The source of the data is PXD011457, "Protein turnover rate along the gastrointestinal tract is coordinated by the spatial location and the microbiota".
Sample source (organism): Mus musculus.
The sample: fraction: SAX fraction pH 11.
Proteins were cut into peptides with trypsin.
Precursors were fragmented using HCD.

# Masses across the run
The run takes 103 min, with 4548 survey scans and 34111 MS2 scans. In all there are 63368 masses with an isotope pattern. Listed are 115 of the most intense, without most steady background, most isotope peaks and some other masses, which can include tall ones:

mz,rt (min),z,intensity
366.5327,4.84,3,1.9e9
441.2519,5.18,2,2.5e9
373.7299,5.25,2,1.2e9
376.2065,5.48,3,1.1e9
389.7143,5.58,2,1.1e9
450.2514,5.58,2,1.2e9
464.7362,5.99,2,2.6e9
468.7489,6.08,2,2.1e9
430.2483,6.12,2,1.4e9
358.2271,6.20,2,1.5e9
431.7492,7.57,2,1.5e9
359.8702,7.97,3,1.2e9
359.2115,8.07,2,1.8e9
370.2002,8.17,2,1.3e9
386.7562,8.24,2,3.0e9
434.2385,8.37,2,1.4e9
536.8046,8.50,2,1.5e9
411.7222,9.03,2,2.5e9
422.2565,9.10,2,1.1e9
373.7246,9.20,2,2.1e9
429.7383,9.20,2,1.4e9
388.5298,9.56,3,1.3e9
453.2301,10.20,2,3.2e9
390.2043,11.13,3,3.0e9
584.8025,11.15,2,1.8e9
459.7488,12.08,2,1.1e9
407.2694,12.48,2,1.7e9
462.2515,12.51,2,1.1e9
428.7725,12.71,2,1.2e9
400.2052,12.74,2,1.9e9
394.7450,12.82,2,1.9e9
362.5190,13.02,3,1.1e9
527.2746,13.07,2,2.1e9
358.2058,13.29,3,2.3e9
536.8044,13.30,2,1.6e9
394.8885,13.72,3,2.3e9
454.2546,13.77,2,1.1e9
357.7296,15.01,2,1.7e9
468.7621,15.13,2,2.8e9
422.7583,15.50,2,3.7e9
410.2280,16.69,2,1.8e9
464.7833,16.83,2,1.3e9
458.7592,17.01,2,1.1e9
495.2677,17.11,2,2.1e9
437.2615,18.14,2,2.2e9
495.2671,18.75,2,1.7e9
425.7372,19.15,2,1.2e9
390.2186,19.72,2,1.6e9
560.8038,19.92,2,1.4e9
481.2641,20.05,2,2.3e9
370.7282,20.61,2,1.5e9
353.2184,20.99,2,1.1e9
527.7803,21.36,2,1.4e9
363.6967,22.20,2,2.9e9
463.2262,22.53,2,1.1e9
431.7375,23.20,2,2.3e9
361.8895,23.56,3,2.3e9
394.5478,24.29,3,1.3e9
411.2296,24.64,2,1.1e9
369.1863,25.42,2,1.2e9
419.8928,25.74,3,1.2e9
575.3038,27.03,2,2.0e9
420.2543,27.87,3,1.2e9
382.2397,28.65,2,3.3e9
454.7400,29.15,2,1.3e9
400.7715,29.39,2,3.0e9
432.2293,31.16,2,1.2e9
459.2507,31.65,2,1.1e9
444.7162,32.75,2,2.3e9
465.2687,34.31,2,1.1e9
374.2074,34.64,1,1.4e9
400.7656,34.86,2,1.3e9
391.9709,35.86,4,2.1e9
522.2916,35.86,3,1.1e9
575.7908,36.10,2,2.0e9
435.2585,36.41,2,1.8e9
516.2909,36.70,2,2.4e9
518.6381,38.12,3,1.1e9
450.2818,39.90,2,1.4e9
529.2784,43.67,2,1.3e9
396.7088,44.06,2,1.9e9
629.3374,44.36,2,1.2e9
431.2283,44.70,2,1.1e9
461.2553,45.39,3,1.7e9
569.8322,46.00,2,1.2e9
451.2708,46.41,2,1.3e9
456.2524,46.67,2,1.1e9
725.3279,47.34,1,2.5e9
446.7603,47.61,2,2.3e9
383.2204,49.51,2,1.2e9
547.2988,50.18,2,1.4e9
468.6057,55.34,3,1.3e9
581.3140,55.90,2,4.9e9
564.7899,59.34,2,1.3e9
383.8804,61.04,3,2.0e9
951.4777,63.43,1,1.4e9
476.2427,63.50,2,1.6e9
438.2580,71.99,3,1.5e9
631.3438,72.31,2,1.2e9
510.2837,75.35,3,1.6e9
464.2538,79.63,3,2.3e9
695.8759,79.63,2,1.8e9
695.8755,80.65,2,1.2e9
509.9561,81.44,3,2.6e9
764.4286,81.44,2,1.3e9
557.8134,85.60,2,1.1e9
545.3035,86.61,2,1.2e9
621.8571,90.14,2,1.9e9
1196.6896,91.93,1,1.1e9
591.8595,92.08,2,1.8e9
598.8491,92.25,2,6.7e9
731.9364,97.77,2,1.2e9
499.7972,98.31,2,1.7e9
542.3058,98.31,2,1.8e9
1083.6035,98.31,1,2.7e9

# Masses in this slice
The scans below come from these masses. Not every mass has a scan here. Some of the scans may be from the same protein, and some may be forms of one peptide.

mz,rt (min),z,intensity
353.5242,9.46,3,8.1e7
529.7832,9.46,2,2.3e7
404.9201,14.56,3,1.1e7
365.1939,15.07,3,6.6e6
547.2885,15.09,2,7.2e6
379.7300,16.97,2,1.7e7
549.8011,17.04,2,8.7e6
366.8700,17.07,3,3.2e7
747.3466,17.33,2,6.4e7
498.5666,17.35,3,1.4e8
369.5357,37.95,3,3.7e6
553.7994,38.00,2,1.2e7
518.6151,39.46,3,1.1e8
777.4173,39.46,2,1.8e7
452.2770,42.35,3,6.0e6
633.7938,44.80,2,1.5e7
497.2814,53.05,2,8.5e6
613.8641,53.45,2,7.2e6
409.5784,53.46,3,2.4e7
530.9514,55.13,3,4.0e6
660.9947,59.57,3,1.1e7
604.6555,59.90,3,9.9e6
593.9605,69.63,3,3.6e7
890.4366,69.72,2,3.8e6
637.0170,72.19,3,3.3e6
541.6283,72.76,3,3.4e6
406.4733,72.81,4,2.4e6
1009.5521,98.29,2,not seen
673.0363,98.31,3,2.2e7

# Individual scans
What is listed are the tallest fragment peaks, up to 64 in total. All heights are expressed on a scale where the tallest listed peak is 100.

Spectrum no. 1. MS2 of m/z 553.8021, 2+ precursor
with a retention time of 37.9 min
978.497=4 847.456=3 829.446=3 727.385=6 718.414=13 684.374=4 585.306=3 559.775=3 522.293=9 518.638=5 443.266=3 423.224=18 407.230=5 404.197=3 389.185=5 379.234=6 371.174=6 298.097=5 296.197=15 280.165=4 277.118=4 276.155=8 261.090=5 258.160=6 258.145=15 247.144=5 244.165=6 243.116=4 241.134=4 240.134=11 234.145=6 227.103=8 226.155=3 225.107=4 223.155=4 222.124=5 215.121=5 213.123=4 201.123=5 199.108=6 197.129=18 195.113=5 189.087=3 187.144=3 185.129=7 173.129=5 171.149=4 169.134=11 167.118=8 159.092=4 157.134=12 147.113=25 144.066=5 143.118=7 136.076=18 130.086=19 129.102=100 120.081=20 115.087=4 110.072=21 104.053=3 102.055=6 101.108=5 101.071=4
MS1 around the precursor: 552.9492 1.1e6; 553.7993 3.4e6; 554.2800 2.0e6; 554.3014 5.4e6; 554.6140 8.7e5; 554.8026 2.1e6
Hits:
#1 KMEPVVFEK	99%
Protein: Stromal membrane-associated protein 2 (Smap2, Q7TN29)
Annotation:
- y1-H2O, 129.10
- y1, 147.11
- F immonium, 120.08
- y1-NH3, 130.09
- y3, 423.22
- y2-H2O, 258.15
- PVV internal, 296.20
- y6, 718.41
- y4, 522.29
- y2, 276.16
- E immonium, 102.06
- b3-H2O, 371.17
- a1, 101.11
- b3, 389.19
- b2-NH3, 243.12
- y8, 978.50
- b6, 684.37
- M immonium, 104.05
- PVVF internal, 443.27
- b5, 585.31
- y7, 847.46
- y7-H2O, 829.45

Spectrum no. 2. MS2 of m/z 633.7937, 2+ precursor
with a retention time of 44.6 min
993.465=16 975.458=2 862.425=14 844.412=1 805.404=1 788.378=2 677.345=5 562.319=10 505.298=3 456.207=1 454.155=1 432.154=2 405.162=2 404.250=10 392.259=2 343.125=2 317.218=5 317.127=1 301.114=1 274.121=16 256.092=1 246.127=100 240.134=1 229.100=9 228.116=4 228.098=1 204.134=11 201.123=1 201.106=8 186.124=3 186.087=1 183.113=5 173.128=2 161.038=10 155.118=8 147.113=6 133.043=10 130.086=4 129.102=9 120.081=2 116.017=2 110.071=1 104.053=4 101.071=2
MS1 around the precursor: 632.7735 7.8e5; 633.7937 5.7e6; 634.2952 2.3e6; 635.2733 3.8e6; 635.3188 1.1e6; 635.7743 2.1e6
Hits:
#1 C[+57.0215]IMGQDGTSLGK	99%
Protein: Serine palmitoyltransferase 2 (Sptlc2, P97363)
Annotation:
- a2, 246.13
- y10, 993.47
- b2, 274.12
- y9, 862.43
- y2, 204.13
- a1, 133.04
- y6, 562.32
- y4, 404.25
- y1-H2O, 129.10
- y1, 147.11
- y7, 677.35
- y3, 317.22
- SL-H2O internal, 183.11
- M immonium, 104.05
- y1-NH3, 130.09
- y2-H2O, 186.12
- y5, 505.30
- b3, 405.16
- SL-CO internal, 173.13
- y8-NH3, 788.38
- Q immonium, 101.07
- y10-H2O, 975.46
- MGQD internal, 432.15
- GQD internal, 301.11
- SL internal, 201.12
- MGQ internal, 317.13
- y9-H2O, 844.41
- y8, 805.40
- GQ internal, 186.09

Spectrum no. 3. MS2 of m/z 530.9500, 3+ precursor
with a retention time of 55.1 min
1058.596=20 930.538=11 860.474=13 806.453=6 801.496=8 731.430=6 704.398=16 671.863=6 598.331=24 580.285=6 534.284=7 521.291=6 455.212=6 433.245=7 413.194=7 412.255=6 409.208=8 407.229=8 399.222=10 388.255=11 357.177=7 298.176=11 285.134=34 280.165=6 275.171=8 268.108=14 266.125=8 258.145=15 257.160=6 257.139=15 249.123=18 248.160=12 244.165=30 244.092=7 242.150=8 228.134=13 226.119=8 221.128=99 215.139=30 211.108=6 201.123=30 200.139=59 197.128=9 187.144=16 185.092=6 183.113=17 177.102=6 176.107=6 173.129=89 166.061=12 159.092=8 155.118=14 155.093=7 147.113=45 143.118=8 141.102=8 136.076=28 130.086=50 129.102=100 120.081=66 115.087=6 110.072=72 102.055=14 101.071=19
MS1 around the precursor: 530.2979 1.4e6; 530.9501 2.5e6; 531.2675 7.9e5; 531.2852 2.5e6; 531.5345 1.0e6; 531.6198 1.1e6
Hits:
#1 TFFHQENVRALTK	99%
Protein: Large subunit GTPase 1 homolog (Lsg1, Q3UM18)
Annotation:
- y1-H2O, 129.10
- a2, 221.13
- H immonium, 110.07
- F immonium, 120.08
- y1-NH3, 130.09
- y1, 147.11
- y10^2, 598.33
- y9, 1058.60
- Q immonium, 101.07
- b2, 249.12
- E immonium, 102.06
- y2, 248.16
- y8, 930.54
- y10^3, 399.22
- y7, 801.50
- FHQ internal, 413.19
- y11^2, 671.86
- y9-NH3^2, 521.29
- b9^2, 580.29

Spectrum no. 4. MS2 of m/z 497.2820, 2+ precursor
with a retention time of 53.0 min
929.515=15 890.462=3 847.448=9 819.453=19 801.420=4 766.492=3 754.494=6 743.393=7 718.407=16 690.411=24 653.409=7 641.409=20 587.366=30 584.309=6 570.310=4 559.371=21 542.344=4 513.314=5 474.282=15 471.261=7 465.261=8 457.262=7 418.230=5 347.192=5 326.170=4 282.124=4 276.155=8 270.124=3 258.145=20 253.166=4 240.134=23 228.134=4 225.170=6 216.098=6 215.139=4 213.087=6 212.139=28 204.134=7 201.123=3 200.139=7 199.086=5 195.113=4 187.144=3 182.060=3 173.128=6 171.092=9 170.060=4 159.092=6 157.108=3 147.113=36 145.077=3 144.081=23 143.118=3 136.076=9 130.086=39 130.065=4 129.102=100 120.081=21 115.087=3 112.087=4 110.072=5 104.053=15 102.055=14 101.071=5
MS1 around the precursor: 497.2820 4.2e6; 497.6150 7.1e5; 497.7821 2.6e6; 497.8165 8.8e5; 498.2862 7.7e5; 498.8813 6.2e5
Hits:
#1 RIFGLMEK	99%
Protein: Regulator of G-protein signaling 3 (Rgs3, Q9DC04)
Annotation:
- y1-H2O, 129.10
- y1-NH3, 130.09
- y1, 147.11
- b5, 587.37
- a6, 690.41
- F immonium, 120.08
- a5, 559.37
- y2-H2O, 258.15
- a7, 819.45
- b6, 718.41
- M immonium, 104.05
- b4, 474.28
- E immonium, 102.06
- b7, 847.45
- y2, 276.16
- b2-NH3, 253.17
- R-NH3 immonium, 112.09

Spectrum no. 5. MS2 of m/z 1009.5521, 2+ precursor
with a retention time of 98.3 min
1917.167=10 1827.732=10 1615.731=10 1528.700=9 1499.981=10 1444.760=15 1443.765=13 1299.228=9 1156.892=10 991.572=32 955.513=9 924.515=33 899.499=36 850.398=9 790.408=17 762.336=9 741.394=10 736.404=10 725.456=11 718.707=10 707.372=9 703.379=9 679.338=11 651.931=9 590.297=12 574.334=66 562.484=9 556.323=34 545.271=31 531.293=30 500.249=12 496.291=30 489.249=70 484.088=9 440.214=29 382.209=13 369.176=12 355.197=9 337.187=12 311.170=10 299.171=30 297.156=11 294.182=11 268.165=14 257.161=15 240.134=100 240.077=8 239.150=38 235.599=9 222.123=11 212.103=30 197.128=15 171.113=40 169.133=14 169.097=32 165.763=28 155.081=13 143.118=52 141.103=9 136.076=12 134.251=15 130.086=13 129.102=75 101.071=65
Hits:
#1 GIQKFPGINYPVLTPNMK via the M+1 peak	90%
Protein: Hydroxymethylglutaryl-CoA lyase, mitochondrial (Hmgcl, P38060)
Annotation:
- y1-H2O, 129.10
- y4, 489.25
- b5, 574.33
- Q immonium, 101.07
- a2, 143.12
- b2, 171.11
- y8, 899.50
- b5-H2O, 556.32
- PGINY internal, 545.27
- b3, 299.17
- y13 M+1, 1444.76
- PGI internal, 268.17
- y13, 1443.77
- PGIN internal, 382.21
- y1-NH3, 130.09
- Y immonium, 136.08
- y5, 590.30
- y6, 703.38

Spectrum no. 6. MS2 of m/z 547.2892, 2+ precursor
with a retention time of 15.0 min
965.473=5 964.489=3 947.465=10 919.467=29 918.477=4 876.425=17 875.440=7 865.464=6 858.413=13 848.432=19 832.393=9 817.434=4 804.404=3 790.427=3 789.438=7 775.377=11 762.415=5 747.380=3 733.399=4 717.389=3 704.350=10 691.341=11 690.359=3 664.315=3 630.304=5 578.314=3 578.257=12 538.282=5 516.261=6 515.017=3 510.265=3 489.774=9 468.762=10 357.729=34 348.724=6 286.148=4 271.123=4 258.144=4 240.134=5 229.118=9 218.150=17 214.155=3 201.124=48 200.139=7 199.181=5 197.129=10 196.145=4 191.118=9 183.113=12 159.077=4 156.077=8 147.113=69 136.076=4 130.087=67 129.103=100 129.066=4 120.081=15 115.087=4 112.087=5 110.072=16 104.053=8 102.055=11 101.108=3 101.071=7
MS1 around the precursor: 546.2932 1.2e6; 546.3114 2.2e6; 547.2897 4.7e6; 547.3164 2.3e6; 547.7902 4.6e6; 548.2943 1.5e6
Hits:
#1 DLMRTTGTAK	99%
Protein: Activator of 90 kDa heat shock protein ATPase homolog 2 (Ahsa2, Q8N9S3)
Annotation:
- y1-H2O, 129.10
- y1, 147.11
- y1-NH3, 130.09
- a2, 201.12
- a9, 919.47
- y8-NH3, 848.43
- y2, 218.15
- b8, 876.43
- b8-H2O, 858.41
- b7, 775.38
- b9, 947.47
- y9^2, 489.77
- b2, 229.12
- M immonium, 104.05
- y2-H2O, 200.14
- y8, 865.46
- b4, 516.26
- p-H2O^2, 538.28
- R-NH3 immonium, 112.09
- TG internal, 159.08
- K immonium, 101.11
- a7, 747.38
- y6, 578.31
- y7-NH3, 717.39

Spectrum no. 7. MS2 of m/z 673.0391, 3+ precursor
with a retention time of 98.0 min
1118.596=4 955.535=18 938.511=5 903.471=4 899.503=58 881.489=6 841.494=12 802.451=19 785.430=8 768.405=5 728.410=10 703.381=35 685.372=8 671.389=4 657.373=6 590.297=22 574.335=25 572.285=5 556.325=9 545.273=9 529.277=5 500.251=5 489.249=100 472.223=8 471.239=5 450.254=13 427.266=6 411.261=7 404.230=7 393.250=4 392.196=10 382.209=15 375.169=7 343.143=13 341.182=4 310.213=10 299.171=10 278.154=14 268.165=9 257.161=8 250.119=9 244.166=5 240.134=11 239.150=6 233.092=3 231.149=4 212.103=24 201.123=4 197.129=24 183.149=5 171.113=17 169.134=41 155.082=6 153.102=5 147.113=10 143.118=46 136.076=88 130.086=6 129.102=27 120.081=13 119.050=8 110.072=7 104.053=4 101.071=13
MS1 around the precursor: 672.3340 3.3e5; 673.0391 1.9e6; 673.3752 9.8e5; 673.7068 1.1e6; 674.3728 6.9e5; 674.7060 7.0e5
Hits:
#1 GIQKFPGINYPVLTPNMK	99%
Protein: Hydroxymethylglutaryl-CoA lyase, mitochondrial (Hmgcl, P38060)
Annotation:
- y4, 489.25
- Y immonium, 136.08
- y8, 899.50
- a2, 143.12
- PV-CO internal, 169.13
- y6, 703.38
- y1-H2O, 129.10
- b5, 574.34
- PV internal, 197.13
- PN internal, 212.10
- y5, 590.30
- y7, 802.45
- b9, 955.54
- b2, 171.11
- PGIN internal, 382.21
- y2, 278.15
- PNM internal, 343.14
- F immonium, 120.08
- Q immonium, 101.07
- y8^2, 450.25
- b8, 841.49
- b3, 299.17
- y3, 392.20
- y1, 147.11
- PVL internal, 310.21
- b7, 728.41
- PGINY internal, 545.27
- b5-H2O, 556.33
- PGI internal, 268.17
- y4-NH3, 472.22
- y6-H2O, 685.37
- QK internal, 257.16
- PVLT internal, 411.26
- y3-NH3, 375.17
- QKF internal, 404.23
- b4, 427.27
- PG internal, 155.08
- y1-NH3, 130.09
- y8-H2O, 881.49
- b9-NH3, 938.51
- y4-H2O, 471.24
- b2-H2O, 153.10
- y5-H2O, 572.29
- b10, 1118.60
- M immonium, 104.05
- b6, 671.39

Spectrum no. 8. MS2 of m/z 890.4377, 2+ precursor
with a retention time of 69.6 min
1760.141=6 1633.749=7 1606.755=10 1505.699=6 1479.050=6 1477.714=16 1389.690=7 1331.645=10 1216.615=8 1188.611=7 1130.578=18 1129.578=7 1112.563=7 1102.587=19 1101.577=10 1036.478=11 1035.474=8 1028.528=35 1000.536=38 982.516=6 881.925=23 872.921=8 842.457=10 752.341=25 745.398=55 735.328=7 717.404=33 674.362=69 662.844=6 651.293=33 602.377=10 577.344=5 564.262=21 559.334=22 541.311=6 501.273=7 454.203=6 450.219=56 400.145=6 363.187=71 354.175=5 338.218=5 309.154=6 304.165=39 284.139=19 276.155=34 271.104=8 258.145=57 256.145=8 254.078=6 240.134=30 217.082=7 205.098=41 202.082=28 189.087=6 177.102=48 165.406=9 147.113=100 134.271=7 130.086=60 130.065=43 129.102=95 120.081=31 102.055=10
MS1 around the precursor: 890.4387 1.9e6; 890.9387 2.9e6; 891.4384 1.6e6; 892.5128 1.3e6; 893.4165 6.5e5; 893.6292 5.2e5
Hits:
#1 GFVVRDAPWTSNSSEK	99%
Protein: Vigilin (Hdlbp, Q8VDJ3)
Annotation:
- y1, 147.11
- y1-H2O, 129.10
- y3, 363.19
- b6, 674.36
- y1-NH3, 130.09
- y2-H2O, 258.15
- y4, 450.22
- b7, 745.40
- a2, 177.10
- b2, 205.10
- b3, 304.17
- a9, 1000.54
- b9, 1028.53
- y2, 276.16
- a7, 717.40
- y6, 651.29
- F immonium, 120.08
- SN internal, 202.08
- y7, 752.34
- p-NH3^2, 881.93
- b5, 559.33
- y5, 564.26
- PW internal, 284.14
- y9 M+1, 1036.48
- a10, 1101.58
- b8, 842.46
- E immonium, 102.06
- y9, 1035.47
- PW-CO internal, 256.15
- b11, 1216.62
- a11, 1188.61
- b10, 1129.58
- SE internal, 217.08
- b15, 1633.75
- TS internal, 189.09

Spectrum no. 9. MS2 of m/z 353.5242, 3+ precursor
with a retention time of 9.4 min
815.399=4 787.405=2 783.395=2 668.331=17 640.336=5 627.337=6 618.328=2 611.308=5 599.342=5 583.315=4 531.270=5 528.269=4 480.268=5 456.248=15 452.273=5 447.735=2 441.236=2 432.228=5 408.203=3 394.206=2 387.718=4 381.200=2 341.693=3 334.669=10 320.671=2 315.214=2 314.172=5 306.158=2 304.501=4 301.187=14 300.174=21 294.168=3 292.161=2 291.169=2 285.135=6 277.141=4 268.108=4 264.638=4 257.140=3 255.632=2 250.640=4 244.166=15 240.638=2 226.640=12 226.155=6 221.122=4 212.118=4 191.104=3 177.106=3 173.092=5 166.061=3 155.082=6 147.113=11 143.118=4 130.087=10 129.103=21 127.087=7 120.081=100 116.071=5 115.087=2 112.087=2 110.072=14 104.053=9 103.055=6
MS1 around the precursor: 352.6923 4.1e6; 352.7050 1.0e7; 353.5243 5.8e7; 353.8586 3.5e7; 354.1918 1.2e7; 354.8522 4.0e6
Hits:
#1 FHRSVMGPK	99%
Protein: Vigilin (Hdlbp, Q8VDJ3)
Annotation:
- F immonium, 120.08
- y1-H2O, 129.10
- y2, 244.17
- y8^2, 456.25
- H immonium, 110.07
- y3, 301.19
- y1, 147.11
- y1-NH3, 130.09
- M immonium, 104.05
- GP-CO internal, 127.09
- y2-H2O, 226.16
- b5, 627.34
- b2, 285.14
- GP internal, 155.08
- y4, 432.23
- b5^2, 314.17
- HRSV internal, 480.27
- a5, 599.34
- b4, 528.27
- y8^3, 304.50
- b4^2, 264.64
- b3^2, 221.12
- y7^2, 387.72
- b7, 815.40
- b3-H2O^2, 212.12
- HR internal, 294.17
- b7^2, 408.20
- a2, 257.14
- a7, 787.41
- y8-NH3^2, 447.74
- HRS internal, 381.20
- y6, 618.33
- b3, 441.24
- b4-H2O^2, 255.63
- R-NH3 immonium, 112.09

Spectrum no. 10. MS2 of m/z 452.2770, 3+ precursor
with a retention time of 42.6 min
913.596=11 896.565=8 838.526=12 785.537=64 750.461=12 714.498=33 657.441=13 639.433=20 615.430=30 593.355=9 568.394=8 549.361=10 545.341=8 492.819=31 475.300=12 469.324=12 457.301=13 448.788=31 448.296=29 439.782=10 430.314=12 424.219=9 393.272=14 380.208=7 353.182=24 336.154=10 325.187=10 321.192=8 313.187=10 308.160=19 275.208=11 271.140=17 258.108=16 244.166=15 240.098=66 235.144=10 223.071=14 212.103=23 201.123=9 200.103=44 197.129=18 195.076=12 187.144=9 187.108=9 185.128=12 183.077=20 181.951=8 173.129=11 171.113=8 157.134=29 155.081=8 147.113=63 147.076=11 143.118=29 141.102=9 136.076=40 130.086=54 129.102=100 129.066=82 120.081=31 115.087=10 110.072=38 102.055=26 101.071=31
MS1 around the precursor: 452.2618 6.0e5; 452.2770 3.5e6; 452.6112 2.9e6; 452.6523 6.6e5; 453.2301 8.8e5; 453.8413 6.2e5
Hits:
#1 EQLAQAVARIKK	99%
Protein: Vigilin (Hdlbp, Q8VDJ3)
Annotation:
- y1-H2O, 129.10
- b2-H2O, 240.10
- y7, 785.54
- y1, 147.11
- y1-NH3, 130.09
- y6, 714.50
- Q immonium, 101.07
- y8-NH3^2, 448.79
- y9^2, 492.82
- y5, 615.43
- a1, 102.06
- b3-H2O, 353.18
- AQA internal, 271.14
- b2, 258.11
- y7^2, 393.27
- y8^2, 457.30
- ARIK internal, 469.32
- y8, 913.60
- y2, 275.21
- QLA internal, 313.19
- y10^2, 549.36
- b4-H2O, 424.22
- y8-NH3, 896.57

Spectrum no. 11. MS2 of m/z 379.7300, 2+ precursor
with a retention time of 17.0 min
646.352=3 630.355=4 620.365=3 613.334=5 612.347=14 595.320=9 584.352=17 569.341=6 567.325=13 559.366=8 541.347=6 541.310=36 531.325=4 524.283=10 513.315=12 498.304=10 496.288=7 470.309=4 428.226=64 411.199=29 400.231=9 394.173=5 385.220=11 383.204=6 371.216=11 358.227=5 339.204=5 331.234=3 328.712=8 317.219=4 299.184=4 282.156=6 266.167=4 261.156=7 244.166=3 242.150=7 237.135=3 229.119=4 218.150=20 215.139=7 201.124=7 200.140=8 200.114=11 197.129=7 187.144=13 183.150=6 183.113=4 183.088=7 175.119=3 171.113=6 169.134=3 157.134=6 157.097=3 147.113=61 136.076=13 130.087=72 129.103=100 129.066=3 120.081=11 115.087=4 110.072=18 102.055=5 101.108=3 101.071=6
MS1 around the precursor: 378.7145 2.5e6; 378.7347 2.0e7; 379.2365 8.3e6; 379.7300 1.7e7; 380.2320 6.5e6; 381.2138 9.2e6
Hits:
#1 KGQNLAK	80%
#2 EAARLAK	10%
Protein: Vigilin (Hdlbp, Q8VDJ3), if the peptide is right
Annotation (first sequence):
- y1-H2O, 129.10
- y1-NH3, 130.09
- b4, 428.23
- y1, 147.11
- b5, 541.31
- b4-NH3, 411.20
- y2, 218.15
- a6, 584.35
- b6, 612.35
- a5, 513.32
- p-NH3^2, 371.22
- b5-NH3, 524.28
- a4, 400.23
- b6-NH3, 595.32
- y2-H2O, 200.14
- y2-NH3, 201.12
- Q immonium, 101.07
- y6-NH3, 613.33
- y6, 630.36
- a1, 101.11
- y3, 331.23

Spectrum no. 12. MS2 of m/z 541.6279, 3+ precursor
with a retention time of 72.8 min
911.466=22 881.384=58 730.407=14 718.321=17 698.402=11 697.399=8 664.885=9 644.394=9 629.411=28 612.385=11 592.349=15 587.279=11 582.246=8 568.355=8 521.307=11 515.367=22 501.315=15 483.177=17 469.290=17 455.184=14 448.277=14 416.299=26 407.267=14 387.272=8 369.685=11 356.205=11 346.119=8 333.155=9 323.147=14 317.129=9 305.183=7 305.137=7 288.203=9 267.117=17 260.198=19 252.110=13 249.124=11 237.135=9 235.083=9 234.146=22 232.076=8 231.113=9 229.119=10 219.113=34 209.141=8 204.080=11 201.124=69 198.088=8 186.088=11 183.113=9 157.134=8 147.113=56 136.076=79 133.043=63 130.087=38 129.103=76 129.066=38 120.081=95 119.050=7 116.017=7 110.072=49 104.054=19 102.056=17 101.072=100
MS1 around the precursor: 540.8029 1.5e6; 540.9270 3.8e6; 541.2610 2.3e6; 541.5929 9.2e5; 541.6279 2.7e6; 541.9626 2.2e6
Hits:
#1 YMDRSLDINVLRK	99%
Protein: Stromal membrane-associated protein 2 (Smap2, Q7TN29)
Annotation:
- Y immonium, 136.08
- y1-H2O, 129.10
- b7, 881.38
- y1, 147.11
- y1-NH3, 130.09
- y5, 629.41
- y3, 416.30
- y4, 515.37
- M immonium, 104.05
- a2, 267.12
- y12^2, 730.41
- y5-NH3, 612.39
- y11^2, 664.89
Another precursor seems to contribute: GAC[+57.0215]ANHVSTMANFLK, 3+, precursor 540.93. Ions: b2 129.07, y2 260.20, y3 407.27, y4 521.31, y5 592.35, y8 911.47

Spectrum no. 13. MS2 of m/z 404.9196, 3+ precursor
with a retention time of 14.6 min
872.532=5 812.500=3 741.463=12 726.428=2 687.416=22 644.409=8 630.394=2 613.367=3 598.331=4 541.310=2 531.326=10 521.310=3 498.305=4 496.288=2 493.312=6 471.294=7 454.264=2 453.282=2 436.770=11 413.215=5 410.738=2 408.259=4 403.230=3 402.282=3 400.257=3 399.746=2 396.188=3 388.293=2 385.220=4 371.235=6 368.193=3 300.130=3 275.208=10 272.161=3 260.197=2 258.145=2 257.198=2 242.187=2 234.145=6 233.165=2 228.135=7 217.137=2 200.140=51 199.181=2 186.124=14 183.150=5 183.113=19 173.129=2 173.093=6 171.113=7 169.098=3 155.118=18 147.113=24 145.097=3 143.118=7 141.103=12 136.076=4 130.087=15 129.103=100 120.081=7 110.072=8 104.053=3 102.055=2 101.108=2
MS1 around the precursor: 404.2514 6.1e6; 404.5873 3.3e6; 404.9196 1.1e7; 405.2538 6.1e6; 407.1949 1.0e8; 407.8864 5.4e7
Hits:
#1 NIIGKGGANIKK	99%
Protein: Vigilin (Hdlbp, Q8VDJ3)
Annotation:
- y1-H2O, 129.10
- a2, 200.14
- y1, 147.11
- y7, 687.42
- y1-NH3, 130.09
- y9^2, 436.77
- y2, 275.21
- b2, 228.14
- y10^2, 493.31
- y9, 872.53
- y8^2, 408.26
- GGAN internal, 300.13
- y6-NH3, 613.37
- y6, 630.39
- K immonium, 101.11
- y2-H2O, 257.20
- y3, 388.29
- y8-NH3^2, 399.75

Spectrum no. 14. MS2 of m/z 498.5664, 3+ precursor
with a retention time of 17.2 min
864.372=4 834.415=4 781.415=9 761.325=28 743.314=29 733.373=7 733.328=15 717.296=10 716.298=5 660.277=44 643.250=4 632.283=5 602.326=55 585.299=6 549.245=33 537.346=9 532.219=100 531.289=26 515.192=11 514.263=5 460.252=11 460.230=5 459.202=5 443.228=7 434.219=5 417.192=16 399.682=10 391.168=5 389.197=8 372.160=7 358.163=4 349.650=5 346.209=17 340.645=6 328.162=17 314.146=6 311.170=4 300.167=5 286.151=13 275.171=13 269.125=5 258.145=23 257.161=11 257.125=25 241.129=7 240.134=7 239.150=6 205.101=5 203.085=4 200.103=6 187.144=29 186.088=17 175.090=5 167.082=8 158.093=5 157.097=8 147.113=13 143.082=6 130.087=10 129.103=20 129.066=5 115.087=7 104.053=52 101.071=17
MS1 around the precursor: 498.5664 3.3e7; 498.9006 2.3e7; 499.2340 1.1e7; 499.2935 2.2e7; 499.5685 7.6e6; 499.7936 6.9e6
Hits:
#1 REMDQTMAANAQK	99%
Protein: UMP-CMP kinase (Cmpk1, Q9DBP5)
Annotation:
- b4, 532.22
- y6, 602.33
- M immonium, 104.05
- b5, 660.28
- b6-H2O, 743.31
- b6, 761.33
- y5, 531.29
- AAN internal, 257.13
- y2-NH3, 258.15
- y1-H2O, 129.10
- AN internal, 186.09
- AANA internal, 328.16
- y3, 346.21
- Q immonium, 101.07
- b3, 417.19
- a6, 733.33
- b2, 286.15
- y1, 147.11
- y2, 275.17
- y4, 460.25
- y2-H2O, 257.16
- b4-NH3, 515.19
- y1-NH3, 130.09
- a3, 389.20
- y7, 733.37
- b6-H2O^2, 372.16
- y4-NH3, 443.23
- AA-CO internal, 115.09
- NAQ internal, 314.15
- AA internal, 143.08
- AQ internal, 200.10
- y6-NH3, 585.30
- MA-CO internal, 175.09
- b2-NH3, 269.13
- AN-CO internal, 158.09
- a5, 632.28
- y5-NH3, 514.26
- b5-NH3, 643.25
- y8, 834.42
- MA internal, 203.09

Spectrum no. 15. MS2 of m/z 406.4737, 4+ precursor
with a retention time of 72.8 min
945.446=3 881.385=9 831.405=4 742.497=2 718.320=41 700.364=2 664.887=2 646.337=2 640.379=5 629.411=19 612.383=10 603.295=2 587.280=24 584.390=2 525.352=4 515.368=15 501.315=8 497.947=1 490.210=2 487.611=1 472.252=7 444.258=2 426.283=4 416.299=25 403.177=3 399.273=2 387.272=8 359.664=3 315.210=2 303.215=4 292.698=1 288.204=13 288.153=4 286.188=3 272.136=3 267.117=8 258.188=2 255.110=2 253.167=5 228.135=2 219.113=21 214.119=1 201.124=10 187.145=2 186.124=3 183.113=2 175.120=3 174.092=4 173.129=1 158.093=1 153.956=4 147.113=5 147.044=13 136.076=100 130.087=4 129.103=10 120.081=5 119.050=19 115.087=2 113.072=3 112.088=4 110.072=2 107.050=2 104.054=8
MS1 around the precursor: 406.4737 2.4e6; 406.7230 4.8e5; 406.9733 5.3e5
Same neutral mass as scan 12, in a different charge state and at about the same time. Recurring here: scan 12's b7, y1, y3, y4, y5 and y11^2.
Hits:
#1 YMDRSLDINVLRK	99%
Protein: Stromal membrane-associated protein 2 (Smap2, Q7TN29)
Annotation:
- Y immonium, 136.08
- y3, 416.30
- y5, 629.41
- y4, 515.37
- y1-H2O, 129.10
- SL internal, 201.12
- y5-NH3, 612.38
- b7, 881.39
- M immonium, 104.05
- a2, 267.12
- DRSL internal, 472.25
- y1, 147.11
- y1-NH3, 130.09
- R-NH3 immonium, 112.09
- y2, 303.22
- NV-CO internal, 186.12
- y2-NH3, 286.19
- DR internal, 272.14
- MDR internal, 403.18
- IN internal, 228.14
- y6, 742.50
- SL-H2O internal, 183.11
- y4^2, 258.19
- MDRS internal, 490.21
- y3-NH3, 399.27
- y11^2, 664.89
- y5^2, 315.21
- NV internal, 214.12
- SL-CO internal, 173.13

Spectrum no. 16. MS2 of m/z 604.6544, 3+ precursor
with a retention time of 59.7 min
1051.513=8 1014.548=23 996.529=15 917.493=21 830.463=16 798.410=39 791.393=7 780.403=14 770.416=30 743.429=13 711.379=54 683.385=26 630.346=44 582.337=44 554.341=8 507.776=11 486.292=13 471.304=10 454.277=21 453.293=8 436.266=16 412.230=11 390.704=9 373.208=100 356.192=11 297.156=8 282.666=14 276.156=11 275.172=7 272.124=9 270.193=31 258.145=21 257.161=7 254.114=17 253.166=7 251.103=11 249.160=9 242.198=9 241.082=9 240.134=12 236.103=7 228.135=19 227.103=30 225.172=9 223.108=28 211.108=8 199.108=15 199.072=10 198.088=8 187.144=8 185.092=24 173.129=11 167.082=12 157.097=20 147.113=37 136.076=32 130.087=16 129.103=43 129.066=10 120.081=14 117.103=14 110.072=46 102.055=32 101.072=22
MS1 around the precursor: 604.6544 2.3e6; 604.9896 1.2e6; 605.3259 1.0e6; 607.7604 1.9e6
Hits:
#1 RLPSQESPSSLGSLPEK	99%
Protein: Regulator of G-protein signaling 3 (Rgs3, Q9DC04)
Annotation:
- y3, 373.21
- b6, 711.38
- y6, 630.35
- b5, 582.34
- y1-H2O, 129.10
- b7, 798.41
- y1, 147.11
- E immonium, 102.06
- b2, 270.19
- a7, 770.42
- PE internal, 227.10
- a6, 683.39
- PS internal, 185.09
- y10, 1014.55
- Q immonium, 101.07
- y9, 917.49
- y2-H2O, 258.15
- b4, 454.28
- PS-CO internal, 157.10
- SPS-H2O internal, 254.11
- b4-H2O, 436.27
- y1-NH3, 130.09
- y8, 830.46
- PE-CO internal, 199.11
- y10-H2O, 996.53
- b5-H2O^2, 282.67
- b7-H2O, 780.40
- y7, 743.43
- y4, 486.29
- PS-H2O internal, 167.08
- b6^2, 356.19
- y2, 276.16
- y10^2, 507.78
- a2, 242.20
- SPS internal, 272.12
- b7-H2O^2, 390.70
- a5, 554.34
- b10-H2O, 1051.51
- b2-NH3, 253.17

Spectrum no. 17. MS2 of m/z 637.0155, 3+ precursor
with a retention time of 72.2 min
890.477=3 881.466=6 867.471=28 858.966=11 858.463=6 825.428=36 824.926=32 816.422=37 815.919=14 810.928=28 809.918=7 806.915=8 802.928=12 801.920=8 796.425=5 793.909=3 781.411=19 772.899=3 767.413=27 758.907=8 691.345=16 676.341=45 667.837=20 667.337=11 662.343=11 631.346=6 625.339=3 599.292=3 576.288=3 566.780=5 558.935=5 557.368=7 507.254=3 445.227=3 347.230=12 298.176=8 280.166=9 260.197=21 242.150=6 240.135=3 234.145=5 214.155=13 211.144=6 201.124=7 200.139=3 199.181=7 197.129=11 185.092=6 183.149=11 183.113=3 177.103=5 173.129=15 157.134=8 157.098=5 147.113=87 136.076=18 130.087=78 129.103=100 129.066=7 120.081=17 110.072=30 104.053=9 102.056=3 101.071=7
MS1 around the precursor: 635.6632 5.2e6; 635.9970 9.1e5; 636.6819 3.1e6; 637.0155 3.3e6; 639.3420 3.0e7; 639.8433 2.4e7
Hits:
#1 QIERYSRFSPSPLSIK via the M+1 peak	85%
Protein: [Pyruvate dehydrogenase (acetyl-transferring)] kinase isozyme 3, mitochondrial (Pdk3, Q922H2)
Annotation:
- y1-H2O, 129.10
- y1, 147.11
- y1-NH3, 130.09
- b11^2, 676.34
- b14-H2O^2 M+1, 816.42
- b14^2 M+1, 825.43
- b14^2, 824.93
- y2, 260.20
- b11-H2O^2 M+1, 667.84
- b13^2, 781.41
- Y immonium, 136.08
- F immonium, 120.08
- LS-CO internal, 173.13
- b14-H2O^2, 815.92
- a2, 214.16
- y3, 347.23
- b11-H2O^2, 667.34
- PL-CO internal, 183.15
- SPL-H2O internal, 280.17
- SPL internal, 298.18
- y5, 557.37
- a1, 101.07
- LS internal, 201.12
- b2, 242.15
- SP internal, 185.09
- PL internal, 211.14
- b15^2, 881.47
- SP-CO internal, 157.10
- E immonium, 102.06
- LS-H2O internal, 183.11
- b13-NH3^2, 772.90

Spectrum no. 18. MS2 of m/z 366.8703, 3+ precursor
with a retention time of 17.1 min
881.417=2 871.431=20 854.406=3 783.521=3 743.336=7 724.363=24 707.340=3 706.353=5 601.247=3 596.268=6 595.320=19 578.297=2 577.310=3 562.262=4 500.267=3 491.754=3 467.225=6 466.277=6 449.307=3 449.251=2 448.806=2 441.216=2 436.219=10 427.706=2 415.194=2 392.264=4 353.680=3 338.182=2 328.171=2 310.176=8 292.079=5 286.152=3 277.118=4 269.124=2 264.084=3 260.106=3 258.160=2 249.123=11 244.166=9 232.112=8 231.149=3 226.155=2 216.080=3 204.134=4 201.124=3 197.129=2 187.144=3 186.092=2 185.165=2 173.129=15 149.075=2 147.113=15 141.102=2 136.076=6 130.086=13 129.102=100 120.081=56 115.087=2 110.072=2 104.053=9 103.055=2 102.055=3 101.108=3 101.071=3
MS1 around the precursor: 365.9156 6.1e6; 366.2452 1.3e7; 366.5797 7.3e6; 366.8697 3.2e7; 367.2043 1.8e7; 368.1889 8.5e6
Hits:
#1 VKFEERYK	99%
Protein: Large ribosomal subunit protein eL27 (Rpl27, P61358)
Annotation:
- y1-H2O, 129.10
- F immonium, 120.08
- y5, 724.36
- y6, 871.43
- y4, 595.32
- y1, 147.11
- y1-NH3, 130.09
- FE-CO internal, 249.12
- y6^2, 436.22
- y2, 310.18
- Y immonium, 136.08
- y3, 466.28
- y5-H2O, 706.35
- FE internal, 277.12
- FEER internal, 562.26
- y7-NH3^2, 491.75
- y5-NH3, 707.34
- y6-NH3, 854.41
- y7^2, 500.27
- ER internal, 286.15
- K immonium, 101.11
- E immonium, 102.06
- y5-H2O^2, 353.68
- y4-H2O, 577.31
- EER internal, 415.19
- y4-NH3, 578.30
- y6-NH3^2, 427.71
- y3-NH3, 449.25

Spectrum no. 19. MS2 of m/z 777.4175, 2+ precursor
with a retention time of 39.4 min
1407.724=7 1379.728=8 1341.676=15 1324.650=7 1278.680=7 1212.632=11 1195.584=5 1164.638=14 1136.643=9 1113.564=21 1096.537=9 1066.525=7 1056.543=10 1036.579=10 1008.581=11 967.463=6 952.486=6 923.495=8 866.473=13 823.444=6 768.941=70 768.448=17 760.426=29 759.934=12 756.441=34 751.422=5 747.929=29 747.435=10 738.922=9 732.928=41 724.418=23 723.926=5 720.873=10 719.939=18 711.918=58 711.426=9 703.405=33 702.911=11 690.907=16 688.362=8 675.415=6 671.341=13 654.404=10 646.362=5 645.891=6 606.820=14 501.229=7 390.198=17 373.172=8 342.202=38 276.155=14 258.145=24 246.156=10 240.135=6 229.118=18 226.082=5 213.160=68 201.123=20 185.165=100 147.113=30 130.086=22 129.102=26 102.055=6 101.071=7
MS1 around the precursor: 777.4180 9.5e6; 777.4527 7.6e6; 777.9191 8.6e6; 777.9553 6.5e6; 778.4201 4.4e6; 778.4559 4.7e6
Hits:
#1 IVEVGPRDGLQNEK	99%
Protein: Hydroxymethylglutaryl-CoA lyase, mitochondrial (Hmgcl, P38060) (or a close relative)
Annotation:
- a2, 185.17
- b2, 213.16
- b3, 342.20
- y1, 147.11
- y1-H2O, 129.10
- y2-H2O, 258.15
- y1-NH3, 130.09
- y10, 1113.56
- VE-CO internal, 201.12
- VE internal, 229.12
- y3, 390.20
- y12, 1341.68
- y2, 276.16
- b11, 1164.64
- y11^2, 606.82
- y12^2, 671.34
- b8, 866.47
- y11, 1212.63
- a10, 1008.58
- y9, 1056.54
- b10, 1036.58
- y13^2, 720.87
- a11, 1136.64
- y10-NH3, 1096.54
- y3-NH3, 373.17
- y6, 688.36
- a13, 1379.73
- b9, 923.50
- y12-NH3, 1324.65
- b12, 1278.68
- b13, 1407.72
- Q immonium, 101.07
- y4-NH3, 501.23
- E immonium, 102.06

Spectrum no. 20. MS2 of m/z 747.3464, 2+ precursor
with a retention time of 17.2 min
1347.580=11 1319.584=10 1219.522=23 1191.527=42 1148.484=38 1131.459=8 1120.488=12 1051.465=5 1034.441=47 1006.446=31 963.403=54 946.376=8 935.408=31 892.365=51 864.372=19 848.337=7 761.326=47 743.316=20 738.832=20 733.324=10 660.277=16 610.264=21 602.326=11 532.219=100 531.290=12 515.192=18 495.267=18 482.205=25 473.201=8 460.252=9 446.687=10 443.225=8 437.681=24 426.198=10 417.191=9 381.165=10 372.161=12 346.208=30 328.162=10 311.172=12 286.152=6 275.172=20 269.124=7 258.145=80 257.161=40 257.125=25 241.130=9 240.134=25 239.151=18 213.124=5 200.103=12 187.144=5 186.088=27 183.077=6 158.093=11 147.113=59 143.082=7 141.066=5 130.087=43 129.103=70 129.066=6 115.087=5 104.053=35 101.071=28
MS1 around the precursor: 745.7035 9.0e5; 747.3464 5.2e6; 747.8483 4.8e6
Same neutral mass as scan 14, in a different charge state and at about the same time. Shared peaks include that scan's b5, b6, y1, y2, y3, y4, y5 and y6.
Hits:
#1 REMDQTMAANAQK	99%
Protein: UMP-CMP kinase (Cmpk1, Q9DBP5)
Annotation:
- b4, 532.22
- y2-NH3, 258.15
- y1-H2O, 129.10
- y1, 147.11
- b8, 963.40
- b7, 892.37
- b6, 761.33
- b9, 1034.44
- y1-NH3, 130.09
- a11, 1191.53
- y2-H2O, 257.16
- b10, 1148.48
- M immonium, 104.05
- a8, 935.41
- a9, 1006.45
- y3, 346.21
- Q immonium, 101.07
- AN internal, 186.09
- b8^2, 482.21
- AAN internal, 257.13
- b7-H2O^2, 437.68
- b11, 1219.52
- b11^2, 610.26
- y2, 275.17
- b6-H2O, 743.32
- p-NH3^2, 738.83
- a7, 864.37
- b4-NH3, 515.19
- b5, 660.28
- b6-H2O^2, 372.16
- AQ internal, 200.10
- a10, 1120.49
- y5, 531.29
- AN-CO internal, 158.09
- b12, 1347.58
- y6, 602.33
- y12-H2O, 1319.58
- b6^2, 381.17
- AANA internal, 328.16
- b7^2, 446.69
- y4, 460.25
- b3, 417.19
- b10-NH3, 1131.46
- b8-NH3, 946.38
- y4-NH3, 443.23
- b8-H2O^2, 473.20
- b2-NH3, 269.12
- AA internal, 143.08
- b2, 286.15
- AA-CO internal, 115.09

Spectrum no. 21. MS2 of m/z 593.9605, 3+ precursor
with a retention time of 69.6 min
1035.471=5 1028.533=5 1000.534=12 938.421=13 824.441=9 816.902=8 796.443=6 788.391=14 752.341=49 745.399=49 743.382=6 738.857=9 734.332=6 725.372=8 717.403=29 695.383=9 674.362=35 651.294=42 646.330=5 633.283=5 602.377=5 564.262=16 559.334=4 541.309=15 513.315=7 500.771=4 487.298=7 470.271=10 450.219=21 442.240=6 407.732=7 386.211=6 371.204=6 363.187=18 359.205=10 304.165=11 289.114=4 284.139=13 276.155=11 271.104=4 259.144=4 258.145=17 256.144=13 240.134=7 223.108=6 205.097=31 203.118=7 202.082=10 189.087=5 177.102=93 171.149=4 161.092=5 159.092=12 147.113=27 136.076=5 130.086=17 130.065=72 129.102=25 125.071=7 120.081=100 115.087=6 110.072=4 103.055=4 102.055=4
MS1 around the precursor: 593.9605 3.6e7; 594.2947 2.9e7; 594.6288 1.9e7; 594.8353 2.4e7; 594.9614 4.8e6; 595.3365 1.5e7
The same neutral mass as scan 8, at another charge and at about the same time. Recurring here: scan 8's y1, y2, y3, y4, y5, y6, y7 and y9.
Hits:
#1 GFVVRDAPWTSNSSEK	99%
Protein: Vigilin (Hdlbp, Q8VDJ3)
Annotation:
- F immonium, 120.08
- a2, 177.10
- y7, 752.34
- b7, 745.40
- y6, 651.29
- b6, 674.36
- b2, 205.10
- a7, 717.40
- y1, 147.11
- y1-H2O, 129.10
- y4, 450.22
- y3, 363.19
- y2-H2O, 258.15
- y1-NH3, 130.09
- y5, 564.26
- y14^2, 788.39
- y8, 938.42
- PW internal, 284.14
- PW-CO internal, 256.14
- W immonium, 159.09
- a9, 1000.53
- y2, 276.16
- b3, 304.17
- VVRD internal, 470.27
- SN internal, 202.08
- b8-H2O, 824.44
- y13^2, 738.86
- VRDA internal, 442.24
- y7-H2O, 734.33
- VRD internal, 371.20
- b9, 1028.53
- y9, 1035.47
- y6-H2O, 633.28
- TS-CO internal, 161.09
- TS internal, 189.09
- b5, 559.33
- SNS-H2O internal, 271.10
- SNS internal, 289.11
- E immonium, 102.06

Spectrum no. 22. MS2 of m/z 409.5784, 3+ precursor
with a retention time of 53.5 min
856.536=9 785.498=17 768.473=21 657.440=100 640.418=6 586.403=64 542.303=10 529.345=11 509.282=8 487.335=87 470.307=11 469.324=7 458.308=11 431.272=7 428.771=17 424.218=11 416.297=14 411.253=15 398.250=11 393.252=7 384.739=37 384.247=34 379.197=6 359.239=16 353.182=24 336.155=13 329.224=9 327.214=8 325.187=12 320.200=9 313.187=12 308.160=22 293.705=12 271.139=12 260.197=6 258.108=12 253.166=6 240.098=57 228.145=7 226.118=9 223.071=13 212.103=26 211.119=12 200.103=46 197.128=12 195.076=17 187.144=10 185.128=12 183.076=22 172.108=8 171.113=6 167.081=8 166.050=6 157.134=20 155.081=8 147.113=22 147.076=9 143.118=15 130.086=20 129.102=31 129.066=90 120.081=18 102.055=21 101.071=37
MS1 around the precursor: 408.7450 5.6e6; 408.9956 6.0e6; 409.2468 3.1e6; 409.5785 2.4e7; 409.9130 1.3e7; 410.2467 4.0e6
Against scan 10, this peptide measures about 128.10 Da lighter. Shared peaks include scan 10's b2 and y1. Shifted by that mass, divided by the ion's charge: scan 10's y5 to 487.34 (y4 here), y6 to 586.40 (y5 here), y7 to 657.44 (y6 here), y7^2 to 329.22 (y6^2 here), y8 to 785.50 (y7 here).
Hits:
#1 EQLAQAVARIK	99%
Protein: Vigilin (Hdlbp, Q8VDJ3)
Annotation:
- y6, 657.44
- y4, 487.34
- y5, 586.40
- b2-H2O, 240.10
- AQ internal, 200.10
- Q immonium, 101.07
- y7-NH3^2, 384.74
- y1-H2O, 129.10
- b3-H2O, 353.18
- y1, 147.11
- y7-NH3, 768.47
- a1, 102.06
- LA-CO internal, 157.13
- y1-NH3, 130.09
- y7, 785.50
- y8^2, 428.77
- AV-CO internal, 143.12
- y3, 416.30
- QLA internal, 313.19
- LA internal, 185.13
- b2, 258.11
- y5^2, 293.71
- AQA internal, 271.14
- b4-H2O, 424.22
- y4-NH3, 470.31
- AVAR internal, 398.25
- y8, 856.54
- y6^2, 329.22
- AQ-CO internal, 172.11
- VAR internal, 327.21
- AR internal, 228.15
- y4-H2O, 469.32
- y7^2, 393.25
- y6-NH3, 640.42
- y2, 260.20
- AV internal, 171.11

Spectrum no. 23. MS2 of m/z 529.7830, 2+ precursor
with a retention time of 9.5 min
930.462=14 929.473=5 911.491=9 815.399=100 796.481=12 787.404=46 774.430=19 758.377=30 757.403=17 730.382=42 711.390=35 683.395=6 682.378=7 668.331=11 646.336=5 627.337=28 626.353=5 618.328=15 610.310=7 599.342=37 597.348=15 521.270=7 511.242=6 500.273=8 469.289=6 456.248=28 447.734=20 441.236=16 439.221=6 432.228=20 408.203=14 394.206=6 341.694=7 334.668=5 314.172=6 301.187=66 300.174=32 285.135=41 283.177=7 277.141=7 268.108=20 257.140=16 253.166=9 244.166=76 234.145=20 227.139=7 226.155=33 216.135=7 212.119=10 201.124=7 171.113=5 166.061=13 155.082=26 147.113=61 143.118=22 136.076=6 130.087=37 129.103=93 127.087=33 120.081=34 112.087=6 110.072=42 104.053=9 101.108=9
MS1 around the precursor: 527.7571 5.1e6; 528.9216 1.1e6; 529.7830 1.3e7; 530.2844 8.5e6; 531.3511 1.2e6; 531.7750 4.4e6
The same neutral mass as scan 9, in a different charge state and at about the same time. The peaks in common include scan 9's b7, b7^2, y1, y2, y3, y4, y6 and y8^2.
Hits:
#1 FHRSVMGPK	99%
Protein: Vigilin (Hdlbp, Q8VDJ3)
Annotation:
- b7, 815.40
- y1-H2O, 129.10
- y2, 244.17
- y3, 301.19
- y1, 147.11
- a7, 787.40
- a6, 730.38
- H immonium, 110.07
- b2, 285.14
- a5, 599.34
- y1-NH3, 130.09
- F immonium, 120.08
- GP-CO internal, 127.09
- y2-H2O, 226.16
- b6, 758.38
- y8^2, 456.25
- b5, 627.34
- GP internal, 155.08
- y8-NH3^2, 447.73
- y4, 432.23
- y7, 774.43
- y7-NH3, 757.40
- b3, 441.24
- a2, 257.14
- y6, 618.33
- b7^2, 408.20
- y8, 911.49
- M immonium, 104.05
- K immonium, 101.11
- b5-NH3, 610.31
- y3-H2O, 283.18
- y2-NH3, 227.14
- p-NH3^2, 521.27
- b5^2, 314.17
- R-NH3 immonium, 112.09
- b4-NH3, 511.24

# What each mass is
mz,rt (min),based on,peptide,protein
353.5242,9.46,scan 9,FHRSVMGPK,Hdlbp
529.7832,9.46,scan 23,FHRSVMGPK,Hdlbp
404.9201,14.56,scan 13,NIIGKGGANIKK,Hdlbp
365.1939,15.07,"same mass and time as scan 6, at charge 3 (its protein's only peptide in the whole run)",DLMRTTGTAK,Ahsa2 (rests on one peptide)
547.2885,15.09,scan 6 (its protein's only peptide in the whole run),DLMRTTGTAK,Ahsa2 (rests on one peptide)
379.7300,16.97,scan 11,KGQNLAK (uncertain),"Hdlbp, if the peptide is right"
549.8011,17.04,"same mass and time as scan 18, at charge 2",VKFEERYK,Rpl27
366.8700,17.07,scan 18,VKFEERYK,Rpl27
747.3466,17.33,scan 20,REMDQTMAANAQK,Cmpk1
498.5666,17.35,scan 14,REMDQTMAANAQK,Cmpk1
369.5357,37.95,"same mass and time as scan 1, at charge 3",KMEPVVFEK,Smap2
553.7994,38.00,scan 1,KMEPVVFEK,Smap2
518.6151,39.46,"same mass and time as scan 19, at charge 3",IVEVGPRDGLQNEK,Hmgcl (or a close relative)
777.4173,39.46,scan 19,IVEVGPRDGLQNEK,Hmgcl (or a close relative)
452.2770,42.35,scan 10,EQLAQAVARIKK,Hdlbp
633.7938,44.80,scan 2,C[+57.0215]IMGQDGTSLGK,Sptlc2
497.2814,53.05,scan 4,RIFGLMEK,Rgs3
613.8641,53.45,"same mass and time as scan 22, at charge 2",EQLAQAVARIK,Hdlbp
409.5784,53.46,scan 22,EQLAQAVARIK,Hdlbp
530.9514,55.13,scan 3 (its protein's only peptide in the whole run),TFFHQENVRALTK,Lsg1 (rests on one peptide)
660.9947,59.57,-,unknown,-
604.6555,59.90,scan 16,RLPSQESPSSLGSLPEK,Rgs3
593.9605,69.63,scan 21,GFVVRDAPWTSNSSEK,Hdlbp
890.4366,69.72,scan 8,GFVVRDAPWTSNSSEK,Hdlbp
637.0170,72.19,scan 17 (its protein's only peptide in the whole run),QIERYSRFSPSPLSIK via the M+1 peak,Pdk3 (rests on one peptide)
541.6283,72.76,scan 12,YMDRSLDINVLRK,Smap2
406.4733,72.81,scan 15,YMDRSLDINVLRK,Smap2
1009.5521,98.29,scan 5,GIQKFPGINYPVLTPNMK via the M+1 peak,Hmgcl
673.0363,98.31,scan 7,GIQKFPGINYPVLTPNMK,Hmgcl

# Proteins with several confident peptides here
- Scans 1, 12 and 15: 2 peptides of Stromal membrane-associated protein 2 (Smap2, Q7TN29). These scans cover residues 123-135 and 152-160 of its 428 residues.
- Scans 4 and 16: 2 peptides of Regulator of G-protein signaling 3 (Rgs3, Q9DC04). These scans cover residues 583-599 and 934-941 of its 966 residues.
- Scans 5, 7 and 19: 2 peptides of Hydroxymethylglutaryl-CoA lyase, mitochondrial (Hmgcl, P38060). These scans cover residues 35-48 and 94-111 of its 325 residues. 1 of the peptides could also come from a close relative.
- Scans 8, 9, 10, 13, 21, 22 and 23: 5 peptides of Vigilin (Hdlbp, Q8VDJ3). These scans cover residues 275-286, 595-606, 884-892 and 1225-1240 of its 1268 residues. Scan 11 may belong here too.